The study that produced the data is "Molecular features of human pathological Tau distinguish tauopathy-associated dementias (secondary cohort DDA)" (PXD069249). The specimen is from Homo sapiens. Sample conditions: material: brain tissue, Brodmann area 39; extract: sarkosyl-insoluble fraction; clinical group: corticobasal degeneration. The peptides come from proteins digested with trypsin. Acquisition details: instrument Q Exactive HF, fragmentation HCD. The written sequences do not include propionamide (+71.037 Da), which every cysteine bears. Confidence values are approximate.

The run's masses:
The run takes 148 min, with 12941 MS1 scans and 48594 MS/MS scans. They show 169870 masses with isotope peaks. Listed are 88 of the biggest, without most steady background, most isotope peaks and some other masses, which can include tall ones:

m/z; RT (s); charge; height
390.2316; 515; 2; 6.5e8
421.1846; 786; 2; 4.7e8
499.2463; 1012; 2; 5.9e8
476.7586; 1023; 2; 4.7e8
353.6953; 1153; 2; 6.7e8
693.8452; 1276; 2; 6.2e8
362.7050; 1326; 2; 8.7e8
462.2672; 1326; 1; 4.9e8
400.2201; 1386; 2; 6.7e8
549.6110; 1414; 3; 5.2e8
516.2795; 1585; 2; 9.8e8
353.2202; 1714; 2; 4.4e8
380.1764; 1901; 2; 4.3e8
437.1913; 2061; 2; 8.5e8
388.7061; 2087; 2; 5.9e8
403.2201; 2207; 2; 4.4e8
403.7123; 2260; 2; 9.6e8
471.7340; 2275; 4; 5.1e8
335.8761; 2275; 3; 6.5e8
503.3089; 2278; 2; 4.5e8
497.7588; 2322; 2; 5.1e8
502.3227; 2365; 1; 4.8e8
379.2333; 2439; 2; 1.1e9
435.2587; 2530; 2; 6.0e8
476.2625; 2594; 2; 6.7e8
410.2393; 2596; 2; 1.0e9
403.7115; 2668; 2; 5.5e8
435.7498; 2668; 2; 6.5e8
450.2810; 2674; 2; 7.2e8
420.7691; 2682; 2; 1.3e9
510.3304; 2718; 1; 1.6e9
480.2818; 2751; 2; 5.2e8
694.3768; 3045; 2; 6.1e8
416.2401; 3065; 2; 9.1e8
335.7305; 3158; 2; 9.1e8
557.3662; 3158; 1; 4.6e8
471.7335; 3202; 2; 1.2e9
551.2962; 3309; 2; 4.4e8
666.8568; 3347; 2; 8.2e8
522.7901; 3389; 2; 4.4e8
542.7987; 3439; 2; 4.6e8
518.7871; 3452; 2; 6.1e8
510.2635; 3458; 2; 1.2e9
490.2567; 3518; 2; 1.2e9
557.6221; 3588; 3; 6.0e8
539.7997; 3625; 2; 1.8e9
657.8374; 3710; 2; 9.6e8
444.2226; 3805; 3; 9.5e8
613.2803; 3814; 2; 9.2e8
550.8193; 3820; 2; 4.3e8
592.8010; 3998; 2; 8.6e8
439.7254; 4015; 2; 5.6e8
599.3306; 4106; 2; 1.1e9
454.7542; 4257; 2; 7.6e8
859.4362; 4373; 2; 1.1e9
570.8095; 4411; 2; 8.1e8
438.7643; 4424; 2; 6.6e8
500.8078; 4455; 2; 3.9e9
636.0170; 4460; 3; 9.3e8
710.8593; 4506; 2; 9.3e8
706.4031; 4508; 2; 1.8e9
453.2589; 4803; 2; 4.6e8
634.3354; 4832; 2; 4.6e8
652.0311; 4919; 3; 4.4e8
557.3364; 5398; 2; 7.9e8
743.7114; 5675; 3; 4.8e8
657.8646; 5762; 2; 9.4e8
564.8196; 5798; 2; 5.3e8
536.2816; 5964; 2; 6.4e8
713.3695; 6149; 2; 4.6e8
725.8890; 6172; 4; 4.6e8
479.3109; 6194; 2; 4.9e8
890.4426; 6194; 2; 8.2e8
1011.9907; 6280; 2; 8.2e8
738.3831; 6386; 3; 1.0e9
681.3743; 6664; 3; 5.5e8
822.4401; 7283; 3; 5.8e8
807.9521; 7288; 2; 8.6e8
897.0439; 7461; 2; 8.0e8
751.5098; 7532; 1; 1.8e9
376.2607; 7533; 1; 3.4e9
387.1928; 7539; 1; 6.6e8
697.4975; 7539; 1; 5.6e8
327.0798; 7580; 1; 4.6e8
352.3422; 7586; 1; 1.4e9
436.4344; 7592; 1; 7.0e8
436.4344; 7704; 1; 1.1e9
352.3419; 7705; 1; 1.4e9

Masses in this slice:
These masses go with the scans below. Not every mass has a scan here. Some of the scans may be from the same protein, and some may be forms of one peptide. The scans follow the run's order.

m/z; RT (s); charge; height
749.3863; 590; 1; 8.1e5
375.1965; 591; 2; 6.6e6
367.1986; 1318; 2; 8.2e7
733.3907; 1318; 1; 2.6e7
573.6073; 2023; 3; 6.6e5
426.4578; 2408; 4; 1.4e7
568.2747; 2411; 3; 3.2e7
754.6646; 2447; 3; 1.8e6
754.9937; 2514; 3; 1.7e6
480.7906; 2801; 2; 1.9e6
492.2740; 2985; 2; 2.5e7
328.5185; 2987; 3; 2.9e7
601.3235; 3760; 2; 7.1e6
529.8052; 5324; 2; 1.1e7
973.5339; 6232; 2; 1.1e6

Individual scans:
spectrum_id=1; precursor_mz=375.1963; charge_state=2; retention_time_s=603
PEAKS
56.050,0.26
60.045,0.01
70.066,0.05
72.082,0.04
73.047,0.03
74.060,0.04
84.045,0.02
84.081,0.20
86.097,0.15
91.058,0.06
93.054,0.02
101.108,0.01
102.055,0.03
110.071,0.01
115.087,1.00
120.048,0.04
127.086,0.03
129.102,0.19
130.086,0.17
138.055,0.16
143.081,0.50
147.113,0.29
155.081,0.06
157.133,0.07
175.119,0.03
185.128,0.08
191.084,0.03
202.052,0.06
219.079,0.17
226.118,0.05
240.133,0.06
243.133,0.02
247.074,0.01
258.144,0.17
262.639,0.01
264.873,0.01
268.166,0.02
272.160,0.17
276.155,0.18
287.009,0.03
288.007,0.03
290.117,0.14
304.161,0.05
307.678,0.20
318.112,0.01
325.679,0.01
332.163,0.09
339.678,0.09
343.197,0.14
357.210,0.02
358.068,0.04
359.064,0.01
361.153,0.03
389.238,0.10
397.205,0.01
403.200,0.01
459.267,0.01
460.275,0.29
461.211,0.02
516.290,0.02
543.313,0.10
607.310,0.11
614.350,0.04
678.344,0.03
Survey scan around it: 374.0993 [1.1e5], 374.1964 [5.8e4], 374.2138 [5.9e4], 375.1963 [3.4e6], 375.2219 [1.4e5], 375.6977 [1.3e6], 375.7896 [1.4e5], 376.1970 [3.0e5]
Top hit: AAM[Oxidation]ALEK (confidence 0.99)
Protein: Ferritin light chain (FTL, P02792)
What each peak is: 84.045 [E-H2O immonium], 84.081 [K-NH3 immonium], 86.097 [L/I immonium], 101.108 [K immonium], 102.055 [E immonium], 115.087 [a2], 129.102 [y1-H2O], 130.086 [y1-NH3], 143.081 [b2], 147.113 [y1], 157.133 [AL-CO internal], 185.128 [AL internal], 191.084 [AM[Oxidation]-CO internal], 219.079 [AM[Oxidation] internal], 226.118 [b3-CH4SO], 243.133 [LE internal], 258.144 [y2-H2O], 272.160 [y5-CH4SO++], 276.155 [y2], 290.117 [b3], 304.161 [y5++], 307.678 [y6-CH4SO++], 332.163 [M[Oxidation]AL internal], 339.678 [y6++], 343.197 [p-CH4SO++], 361.153 [b4], 389.238 [y3], 403.200 [AM[Oxidation]AL internal], 460.275 [y4], 543.313 [y5-CH4SO], 607.310 [y5], 614.350 [y6-CH4SO], 678.344 [y6]

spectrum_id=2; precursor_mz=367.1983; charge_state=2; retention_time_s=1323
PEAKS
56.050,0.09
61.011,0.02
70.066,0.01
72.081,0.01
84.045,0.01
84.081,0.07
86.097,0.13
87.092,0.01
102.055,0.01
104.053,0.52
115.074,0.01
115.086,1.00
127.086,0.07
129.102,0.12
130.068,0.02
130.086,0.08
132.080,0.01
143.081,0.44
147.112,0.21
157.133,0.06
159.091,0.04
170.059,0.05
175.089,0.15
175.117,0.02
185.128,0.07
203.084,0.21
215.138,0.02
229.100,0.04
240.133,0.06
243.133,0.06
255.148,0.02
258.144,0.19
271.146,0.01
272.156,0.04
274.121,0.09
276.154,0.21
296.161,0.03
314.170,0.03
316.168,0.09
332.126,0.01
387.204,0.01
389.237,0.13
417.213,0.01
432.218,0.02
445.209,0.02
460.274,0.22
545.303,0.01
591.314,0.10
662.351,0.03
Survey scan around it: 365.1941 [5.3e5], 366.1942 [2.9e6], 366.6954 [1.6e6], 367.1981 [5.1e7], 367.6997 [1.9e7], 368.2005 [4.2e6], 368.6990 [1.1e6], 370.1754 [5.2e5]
Compared with scan 1, this peptide measures about 16.00 Da lighter. Recurring here: that scan's b2, y1, y2, y3 and y4. Moved by the same mass, divided by the ion's charge: scan 1's b3 to 274.121, y5 to 591.314, y5++ to 296.161, y6 to 662.351.
Top hit: AAMALEK (confidence 0.99)
Protein: Ferritin light chain (FTL, P02792)
What each peak is: 84.045 [E-H2O immonium], 84.081 [K-NH3 immonium], 86.097 [L/I immonium], 102.055 [E immonium], 104.053 [M immonium], 115.086 [a2], 129.102 [y1-H2O], 130.086 [y1-NH3], 143.081 [b2], 147.112 [y1], 157.133 [AL-CO internal], 175.089 [AM-CO internal], 185.128 [AL internal], 203.084 [AM internal], 215.138 [LE-CO internal], 243.133 [LE internal], 258.144 [y2-H2O], 274.121 [b3], 276.154 [y2], 296.161 [y5++], 314.170 [ALE internal], 316.168 [MAL internal], 387.204 [AMAL internal], 389.237 [y3], 445.209 [MALE internal], 460.274 [y4], 591.314 [y5], 662.351 [y6]

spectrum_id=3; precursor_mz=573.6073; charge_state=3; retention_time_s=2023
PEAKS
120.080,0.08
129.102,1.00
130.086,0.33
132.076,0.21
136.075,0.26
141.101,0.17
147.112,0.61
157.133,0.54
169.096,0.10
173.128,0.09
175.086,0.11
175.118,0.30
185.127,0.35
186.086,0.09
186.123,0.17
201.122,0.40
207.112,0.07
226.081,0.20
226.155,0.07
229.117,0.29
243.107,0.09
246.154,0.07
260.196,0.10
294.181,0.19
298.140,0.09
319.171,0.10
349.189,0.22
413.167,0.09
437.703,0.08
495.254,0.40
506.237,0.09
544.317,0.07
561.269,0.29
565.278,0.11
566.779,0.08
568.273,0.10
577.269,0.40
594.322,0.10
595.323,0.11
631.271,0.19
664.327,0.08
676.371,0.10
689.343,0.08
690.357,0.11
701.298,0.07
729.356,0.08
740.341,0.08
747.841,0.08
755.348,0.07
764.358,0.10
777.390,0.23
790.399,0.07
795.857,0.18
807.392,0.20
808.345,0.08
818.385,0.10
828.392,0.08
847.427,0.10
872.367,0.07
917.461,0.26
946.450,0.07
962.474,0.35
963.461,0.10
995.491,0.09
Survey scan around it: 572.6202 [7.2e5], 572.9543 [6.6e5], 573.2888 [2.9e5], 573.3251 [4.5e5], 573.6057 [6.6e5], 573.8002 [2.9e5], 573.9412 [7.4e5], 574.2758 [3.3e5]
Top hit: KPAEDEW[Oxidation]GKTPDAMK (confidence 0.65); or KP[Oxidation]AEDEWGKTPDAMK (confidence 0.05)
Positional isomers that this scan does not fully resolve.
Protein: Ferritin light chain (FTL, P02792), if the peptide is right
What each peak is for the first candidate: 129.102 [y1-H2O], 130.086 [y1-NH3], 147.112 [y1], 226.155 [b2], 349.189 [y3], 561.269 [y5], 790.399 [y7], 795.857 [y14++], 847.427 [y8], 872.367 [b7]

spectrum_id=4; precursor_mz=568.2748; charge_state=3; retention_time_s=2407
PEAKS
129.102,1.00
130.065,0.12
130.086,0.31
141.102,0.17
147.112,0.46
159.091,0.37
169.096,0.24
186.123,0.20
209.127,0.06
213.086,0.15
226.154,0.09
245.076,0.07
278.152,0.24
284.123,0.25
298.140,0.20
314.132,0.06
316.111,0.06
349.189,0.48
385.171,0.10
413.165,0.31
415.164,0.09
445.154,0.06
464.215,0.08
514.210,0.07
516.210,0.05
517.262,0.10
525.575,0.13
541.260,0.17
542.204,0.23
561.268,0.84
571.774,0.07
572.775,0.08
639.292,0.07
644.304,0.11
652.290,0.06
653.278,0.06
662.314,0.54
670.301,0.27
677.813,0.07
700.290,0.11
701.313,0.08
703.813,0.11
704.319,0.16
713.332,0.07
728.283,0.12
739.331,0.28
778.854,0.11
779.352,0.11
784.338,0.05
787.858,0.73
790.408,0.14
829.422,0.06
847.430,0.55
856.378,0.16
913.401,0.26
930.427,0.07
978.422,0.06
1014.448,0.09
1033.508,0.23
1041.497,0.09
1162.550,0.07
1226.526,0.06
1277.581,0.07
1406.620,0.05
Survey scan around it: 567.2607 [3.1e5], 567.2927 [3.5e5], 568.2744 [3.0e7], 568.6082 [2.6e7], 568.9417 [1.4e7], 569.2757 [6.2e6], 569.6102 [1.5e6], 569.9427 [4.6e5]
Top hit: KPAEDEWGKTPDAMK (confidence 0.99)
Protein: Ferritin light chain (FTL, P02792)
What each peak is: 129.102 [y1-H2O], 130.086 [y1-NH3], 141.102 [PA-CO internal], 147.112 [y1], 159.091 [W immonium], 169.096 [PA internal], 186.123 [GK internal], 209.127 [b2-NH3], 213.086 [PD internal], 226.154 [b2], 245.076 [ED internal], 278.152 [y2], 284.123 [PDA internal], 298.140 [PAE internal], 314.132 [TPD internal], 316.111 [AED internal], 349.189 [y3], 385.171 [TPDA internal], 413.165 [PAED internal], 415.164 [PDAM internal], 445.154 [AEDE internal], 464.215 [y4], 517.262 [y9++], 525.575 [y14+++], 541.260 [b5], 542.204 [PAEDE internal], 561.268 [y5], 571.774 [b10++], 572.775 [y10-H2O++], 639.292 [y11++], 644.304 [y6-H2O], 652.290 [b6-H2O], 653.278 [b6-NH3], 662.314 [y6], 670.301 [b6], 677.813 [b12++], 703.813 [y12++], 704.319 [y12++ iso1], 713.332 [b13++], 728.283 [PAEDEW internal], 739.331 [y13++], 778.854 [b14++], 779.352 [b14++ iso1], 787.858 [y14++], 790.408 [y7], 829.422 [y8-H2O], 847.430 [y8], 856.378 [b7], 913.401 [b8], 1033.508 [y9], 1041.497 [b9], 1162.550 [y10], 1277.581 [y11], 1406.620 [y12]

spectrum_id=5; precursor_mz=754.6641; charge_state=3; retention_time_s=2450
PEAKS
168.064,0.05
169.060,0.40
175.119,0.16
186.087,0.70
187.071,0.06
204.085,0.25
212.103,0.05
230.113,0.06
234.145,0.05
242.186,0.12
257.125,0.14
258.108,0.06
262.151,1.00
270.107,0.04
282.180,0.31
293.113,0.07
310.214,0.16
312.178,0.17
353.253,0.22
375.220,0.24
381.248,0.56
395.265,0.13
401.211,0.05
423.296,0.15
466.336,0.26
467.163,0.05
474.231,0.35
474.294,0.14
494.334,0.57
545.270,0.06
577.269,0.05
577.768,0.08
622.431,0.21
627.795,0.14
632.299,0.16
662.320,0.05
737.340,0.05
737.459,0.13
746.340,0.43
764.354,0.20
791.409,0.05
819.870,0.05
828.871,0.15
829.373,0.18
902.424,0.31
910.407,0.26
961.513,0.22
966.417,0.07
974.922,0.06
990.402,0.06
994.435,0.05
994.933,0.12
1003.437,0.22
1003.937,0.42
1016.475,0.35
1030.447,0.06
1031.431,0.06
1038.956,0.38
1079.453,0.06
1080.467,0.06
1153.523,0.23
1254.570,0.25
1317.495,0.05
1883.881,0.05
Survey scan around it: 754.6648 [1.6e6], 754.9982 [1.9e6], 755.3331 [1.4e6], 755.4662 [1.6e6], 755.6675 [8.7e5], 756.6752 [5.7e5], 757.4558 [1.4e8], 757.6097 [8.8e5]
Top hit: GQAGEYECVTHNGVNSAPDSR (confidence 0.99)
Protein: IgLON family member 5 (IGLON5, A6NGN9)
What each peak is: 169.060 [b2-NH3], 175.119 [y1], 186.087 [b2], 187.071 [GE internal], 257.125 [b3], 258.108 [AGE internal], 262.151 [y2], 293.113 [EY internal], 467.163 [YEC internal], 474.231 [y4], 545.270 [y5], 577.269 [y11++], 627.795 [y12++], 632.299 [y6], 746.340 [y7], 764.354 [y14++], 819.870 [y15-H2O++], 828.871 [y15++], 829.373 [y15++ iso1], 902.424 [y9], 910.407 [y16++], 966.417 [y17-NH3++], 974.922 [y17++], 990.402 [b9-H2O], 994.435 [y18-H2O++], 994.933 [y18-NH3++], 1003.437 [y18++], 1003.937 [y18++ iso1], 1016.475 [y10], 1030.447 [y19-NH3++], 1038.956 [y19++], 1153.523 [y11], 1254.570 [y12]

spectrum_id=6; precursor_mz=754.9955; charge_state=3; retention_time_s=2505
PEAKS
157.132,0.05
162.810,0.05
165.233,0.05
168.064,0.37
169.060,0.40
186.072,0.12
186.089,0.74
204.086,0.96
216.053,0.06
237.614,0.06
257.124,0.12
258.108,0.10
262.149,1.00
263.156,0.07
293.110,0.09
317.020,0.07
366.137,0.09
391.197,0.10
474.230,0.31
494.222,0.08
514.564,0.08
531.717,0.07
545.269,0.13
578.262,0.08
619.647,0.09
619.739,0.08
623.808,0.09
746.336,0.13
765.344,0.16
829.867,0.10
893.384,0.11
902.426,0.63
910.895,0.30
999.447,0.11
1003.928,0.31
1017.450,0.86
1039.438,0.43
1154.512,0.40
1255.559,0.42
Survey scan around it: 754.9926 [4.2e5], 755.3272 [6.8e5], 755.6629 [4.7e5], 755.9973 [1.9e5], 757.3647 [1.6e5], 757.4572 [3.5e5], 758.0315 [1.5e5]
Against scan 5, this peptide measures about 0.99 Da heavier. Recurring here: that scan's b2, b3, y2, y4, y5, y7 and y9. Shifted by that mass, divided by the ion's charge: scan 5's y10 to 1017.450, y11 to 1154.512, y12 to 1255.559, y16++ to 910.895, y18++ to 1003.928.
Top hit: GQAGEYECVTHN[Deamidated]GVNSAPDSR (confidence 0.99)
Protein: IgLON family member 5 (IGLON5, A6NGN9)
What each peak is: 169.060 [b2-NH3], 186.089 [b2], 237.614 [y4++], 257.124 [b3], 258.108 [AGE internal], 262.149 [y2], 293.110 [EY internal], 474.230 [y4], 545.269 [y5], 746.336 [y7], 902.426 [y9], 910.895 [y16++], 999.447 [y10-H2O], 1003.928 [y18++], 1017.450 [y10], 1039.438 [y19++], 1154.512 [y11], 1255.559 [y12]

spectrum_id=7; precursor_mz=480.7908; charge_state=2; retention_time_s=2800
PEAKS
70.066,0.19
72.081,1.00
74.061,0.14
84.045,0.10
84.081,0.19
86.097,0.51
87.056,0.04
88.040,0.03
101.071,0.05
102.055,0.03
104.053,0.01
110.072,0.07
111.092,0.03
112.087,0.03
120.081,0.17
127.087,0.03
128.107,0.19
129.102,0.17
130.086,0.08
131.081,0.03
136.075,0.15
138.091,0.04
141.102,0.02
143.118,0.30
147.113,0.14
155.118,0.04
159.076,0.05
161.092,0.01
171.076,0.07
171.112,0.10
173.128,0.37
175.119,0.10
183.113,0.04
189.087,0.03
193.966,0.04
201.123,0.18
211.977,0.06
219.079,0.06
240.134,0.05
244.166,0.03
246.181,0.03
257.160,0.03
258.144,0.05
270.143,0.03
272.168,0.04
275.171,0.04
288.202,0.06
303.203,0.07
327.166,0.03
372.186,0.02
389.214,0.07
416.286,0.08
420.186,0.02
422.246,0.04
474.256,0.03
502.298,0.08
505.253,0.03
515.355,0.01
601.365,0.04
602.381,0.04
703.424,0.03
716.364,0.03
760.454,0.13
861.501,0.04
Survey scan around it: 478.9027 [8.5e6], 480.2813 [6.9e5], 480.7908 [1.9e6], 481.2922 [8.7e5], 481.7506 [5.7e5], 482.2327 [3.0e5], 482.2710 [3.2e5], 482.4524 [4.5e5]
Top hit: VTGTSVLGVK (confidence 0.99)
Protein: Proteasome subunit beta type-4 (PSMB4, P28070)
What each peak is: 72.081 [V immonium], 74.061 [T immonium], 84.081 [K-NH3 immonium], 86.097 [L/I immonium], 129.102 [y1-H2O], 130.086 [y1-NH3], 131.081 [TG-CO internal], 143.118 [LG-CO internal], 147.113 [y1], 159.076 [TG internal], 161.092 [TS-CO internal], 171.076 [TS-H2O internal], 171.112 [LG internal], 173.128 [a2], 183.113 [b2-H2O], 189.087 [TS internal], 201.123 [b2], 240.134 [b3-H2O], 246.181 [y2], 258.144 [b3], 303.203 [y3], 416.286 [y4], 422.246 [y9-H2O++], 515.355 [y5], 602.381 [y6], 760.454 [y8], 861.501 [y9]

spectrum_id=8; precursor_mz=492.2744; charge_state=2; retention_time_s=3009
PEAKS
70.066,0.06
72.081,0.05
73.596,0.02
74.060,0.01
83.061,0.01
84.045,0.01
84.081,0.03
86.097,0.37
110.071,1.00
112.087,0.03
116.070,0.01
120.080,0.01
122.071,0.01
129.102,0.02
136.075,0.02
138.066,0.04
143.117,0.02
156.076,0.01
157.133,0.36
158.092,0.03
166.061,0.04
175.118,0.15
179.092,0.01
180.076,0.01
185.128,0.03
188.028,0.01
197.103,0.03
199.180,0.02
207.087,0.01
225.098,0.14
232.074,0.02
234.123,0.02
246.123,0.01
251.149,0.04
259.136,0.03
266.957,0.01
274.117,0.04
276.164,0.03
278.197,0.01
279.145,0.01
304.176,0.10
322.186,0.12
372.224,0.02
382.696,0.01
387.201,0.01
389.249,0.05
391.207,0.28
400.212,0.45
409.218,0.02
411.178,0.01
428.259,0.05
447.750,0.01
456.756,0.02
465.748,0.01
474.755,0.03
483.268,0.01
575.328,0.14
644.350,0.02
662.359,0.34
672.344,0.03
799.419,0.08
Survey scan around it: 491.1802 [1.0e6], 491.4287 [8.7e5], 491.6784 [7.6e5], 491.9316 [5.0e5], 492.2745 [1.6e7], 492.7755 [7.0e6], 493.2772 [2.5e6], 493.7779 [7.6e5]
Top hit: AIHSWLTR (confidence 0.99)
Protein: Proteasome subunit beta type-4 (PSMB4, P28070)
What each peak is: 74.060 [T immonium], 86.097 [L/I immonium], 110.071 [H immonium], 112.087 [R-NH3 immonium], 157.133 [a2], 158.092 [y1-NH3], 175.118 [y1], 185.128 [b2], 197.103 [HS-CO internal], 207.087 [HS-H2O internal], 225.098 [HS internal], 246.123 [SW-CO internal], 251.149 [IH internal], 259.136 [y2-NH3], 274.117 [SW internal], 276.164 [y2], 304.176 [b3-H2O], 322.186 [b3], 372.224 [y3-NH3], 387.201 [SWL internal], 389.249 [y3], 391.207 [b4-H2O], 400.212 [y6++], 409.218 [b4], 411.178 [HSW internal], 447.750 [y7-H2O++], 456.756 [y7++], 483.268 [p-H2O++], 575.328 [y4], 644.350 [y5-H2O], 662.359 [y5], 799.419 [y6]

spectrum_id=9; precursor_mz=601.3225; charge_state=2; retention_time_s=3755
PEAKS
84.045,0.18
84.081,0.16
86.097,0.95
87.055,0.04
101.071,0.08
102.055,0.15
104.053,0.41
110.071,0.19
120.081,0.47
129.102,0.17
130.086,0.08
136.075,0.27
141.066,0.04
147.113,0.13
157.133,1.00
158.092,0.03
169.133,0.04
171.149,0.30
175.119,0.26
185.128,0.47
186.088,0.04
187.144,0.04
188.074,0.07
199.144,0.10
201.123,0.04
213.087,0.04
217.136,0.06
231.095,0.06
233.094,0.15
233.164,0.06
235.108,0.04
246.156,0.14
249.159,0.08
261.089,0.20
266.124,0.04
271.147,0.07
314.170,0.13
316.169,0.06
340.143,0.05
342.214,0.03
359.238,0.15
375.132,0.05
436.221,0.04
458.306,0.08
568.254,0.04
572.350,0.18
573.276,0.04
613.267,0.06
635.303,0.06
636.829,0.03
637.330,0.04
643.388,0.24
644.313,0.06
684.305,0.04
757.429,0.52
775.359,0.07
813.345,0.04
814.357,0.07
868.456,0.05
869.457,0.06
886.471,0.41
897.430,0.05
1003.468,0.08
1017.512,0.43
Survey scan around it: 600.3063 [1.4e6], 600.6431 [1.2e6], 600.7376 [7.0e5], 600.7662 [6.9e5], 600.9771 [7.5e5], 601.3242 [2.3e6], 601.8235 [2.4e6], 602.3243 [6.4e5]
Top hit: MALEQALQAAR (confidence 0.99)
Protein: Espin (ESPN, B1AK53)
What each peak is: 84.045 [E-H2O immonium], 86.097 [L/I immonium], 101.071 [Q immonium], 102.055 [E immonium], 104.053 [M immonium], 158.092 [y1-NH3], 175.119 [y1], 246.156 [y2], 316.169 [b3], 573.276 [b5], 644.313 [b6], 757.429 [y7], 868.456 [y8-H2O], 869.457 [y8-NH3], 886.471 [y8]
Looks chimeric with: VVDLMAHMASK/2 at m/z 601.31, with 147.113 [y1], 199.144 [b2], 314.170 [b3], 436.221 [y4], 775.359 [y7], 897.430 [b8], 1003.468 [y9]

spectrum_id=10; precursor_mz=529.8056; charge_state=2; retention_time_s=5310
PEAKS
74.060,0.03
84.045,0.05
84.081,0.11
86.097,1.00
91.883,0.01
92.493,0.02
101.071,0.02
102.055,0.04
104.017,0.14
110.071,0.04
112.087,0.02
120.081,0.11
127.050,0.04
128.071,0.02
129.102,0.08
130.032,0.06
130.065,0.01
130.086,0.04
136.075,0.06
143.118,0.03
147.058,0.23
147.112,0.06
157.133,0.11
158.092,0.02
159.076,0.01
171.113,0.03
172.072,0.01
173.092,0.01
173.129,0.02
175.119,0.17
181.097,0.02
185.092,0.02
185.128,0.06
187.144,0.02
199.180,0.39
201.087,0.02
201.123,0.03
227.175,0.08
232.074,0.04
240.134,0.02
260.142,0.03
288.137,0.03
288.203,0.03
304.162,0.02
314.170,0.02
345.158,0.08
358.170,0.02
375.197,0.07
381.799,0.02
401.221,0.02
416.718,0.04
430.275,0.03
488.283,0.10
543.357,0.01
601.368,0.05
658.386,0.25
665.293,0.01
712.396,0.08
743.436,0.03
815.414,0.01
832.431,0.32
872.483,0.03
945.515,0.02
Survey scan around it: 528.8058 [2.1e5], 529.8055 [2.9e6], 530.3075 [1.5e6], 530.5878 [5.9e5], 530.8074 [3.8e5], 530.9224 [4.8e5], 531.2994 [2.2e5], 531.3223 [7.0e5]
Top hit: LLCGLLAER (confidence 0.99)
Protein: Macrophage migration inhibitory factor (MIF, P14174)
What each peak is: 84.045 [E-H2O immonium], 86.097 [L/I immonium], 102.055 [E immonium], 112.087 [R-NH3 immonium], 143.118 [GL-CO internal], 157.133 [LA-CO internal], 158.092 [y1-NH3], 171.113 [GL internal], 173.092 [AE-CO internal], 175.119 [y1], 185.128 [LA internal], 199.180 [a2], 201.087 [AE internal], 227.175 [b2], 232.074 [CG internal], 260.142 [LC-CO internal], 288.137 [LC internal], 304.162 [y2], 314.170 [LAE internal], 345.158 [LCG internal], 358.170 [y3-NH3], 375.197 [y3], 401.221 [b3], 416.718 [y7++], 488.283 [y4], 601.368 [y5], 658.386 [y6], 815.414 [y7-NH3], 832.431 [y7], 945.515 [y8]

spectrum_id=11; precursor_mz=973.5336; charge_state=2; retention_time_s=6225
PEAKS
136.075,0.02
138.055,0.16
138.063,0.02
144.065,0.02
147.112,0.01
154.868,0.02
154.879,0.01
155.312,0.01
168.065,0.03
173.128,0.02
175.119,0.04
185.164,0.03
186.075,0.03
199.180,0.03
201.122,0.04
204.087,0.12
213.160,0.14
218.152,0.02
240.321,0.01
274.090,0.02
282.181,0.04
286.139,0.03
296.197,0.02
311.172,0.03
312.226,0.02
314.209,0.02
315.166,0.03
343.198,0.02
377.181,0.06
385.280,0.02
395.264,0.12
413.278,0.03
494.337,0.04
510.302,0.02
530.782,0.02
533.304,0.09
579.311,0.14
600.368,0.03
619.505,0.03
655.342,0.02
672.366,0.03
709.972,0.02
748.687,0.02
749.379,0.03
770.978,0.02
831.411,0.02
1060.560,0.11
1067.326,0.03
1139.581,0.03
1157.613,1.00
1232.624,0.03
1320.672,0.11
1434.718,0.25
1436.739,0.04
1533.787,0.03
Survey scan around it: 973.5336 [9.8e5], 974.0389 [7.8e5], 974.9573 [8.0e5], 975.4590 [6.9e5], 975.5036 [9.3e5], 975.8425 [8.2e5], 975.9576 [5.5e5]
Top hit: VLVTVNYPPTITDVTSAR (confidence 0.99)
Protein: IgLON family member 5 (IGLON5, A6NGN9)
What each peak is: 136.075 [Y immonium], 173.128 [VT-CO internal], 175.119 [y1], 185.164 [a2], 201.122 [VT internal], 213.160 [b2], 296.197 [LVT-H2O internal], 312.226 [b3], 314.209 [LVT internal], 315.166 [TVN internal], 377.181 [VNY internal], 385.280 [a4], 395.264 [b4-H2O], 413.278 [b4], 494.337 [b5-H2O], 530.782 [y10++], 533.304 [y5], 579.311 [y11++], 749.379 [y7], 1060.560 [y10], 1157.613 [y11], 1320.672 [y12], 1434.718 [y13], 1533.787 [y14]

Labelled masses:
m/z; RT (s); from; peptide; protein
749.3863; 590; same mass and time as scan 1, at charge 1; AAM[Oxidation]ALEK; FTL
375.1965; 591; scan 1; AAM[Oxidation]ALEK; FTL
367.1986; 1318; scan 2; AAMALEK; FTL
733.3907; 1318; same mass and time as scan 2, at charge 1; AAMALEK; FTL
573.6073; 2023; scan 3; KPAEDEW[Oxidation]GKTPDAMK (uncertain); FTL, if the peptide is right
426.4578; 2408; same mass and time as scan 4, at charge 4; KPAEDEWGKTPDAMK; FTL
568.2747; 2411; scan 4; KPAEDEWGKTPDAMK; FTL
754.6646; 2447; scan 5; GQAGEYECVTHNGVNSAPDSR; IGLON5
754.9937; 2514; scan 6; GQAGEYECVTHN[Deamidated]GVNSAPDSR; IGLON5
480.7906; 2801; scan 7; VTGTSVLGVK; PSMB4
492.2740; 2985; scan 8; AIHSWLTR; PSMB4
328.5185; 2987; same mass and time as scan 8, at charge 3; AIHSWLTR; PSMB4
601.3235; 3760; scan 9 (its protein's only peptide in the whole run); MALEQALQAAR; ESPN (rests on one peptide)
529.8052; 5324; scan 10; LLCGLLAER; MIF
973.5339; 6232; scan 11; VLVTVNYPPTITDVTSAR; IGLON5

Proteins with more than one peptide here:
- Scans 1, 2 and 4: 2 peptides of Ferritin light chain (FTL, P02792). These scans cover residues 84-105 of its 175 residues. Scan 3 may belong here too.
- Scans 5, 6 and 11: 2 peptides of IgLON family member 5 (IGLON5, A6NGN9). These scans cover residues 188-208 and 210-227 of its 336 residues.
- Scans 7 and 8: 2 peptides of Proteasome subunit beta type-4 (PSMB4, P28070). These scans cover residues 51-60 and 132-139 of its 264 residues.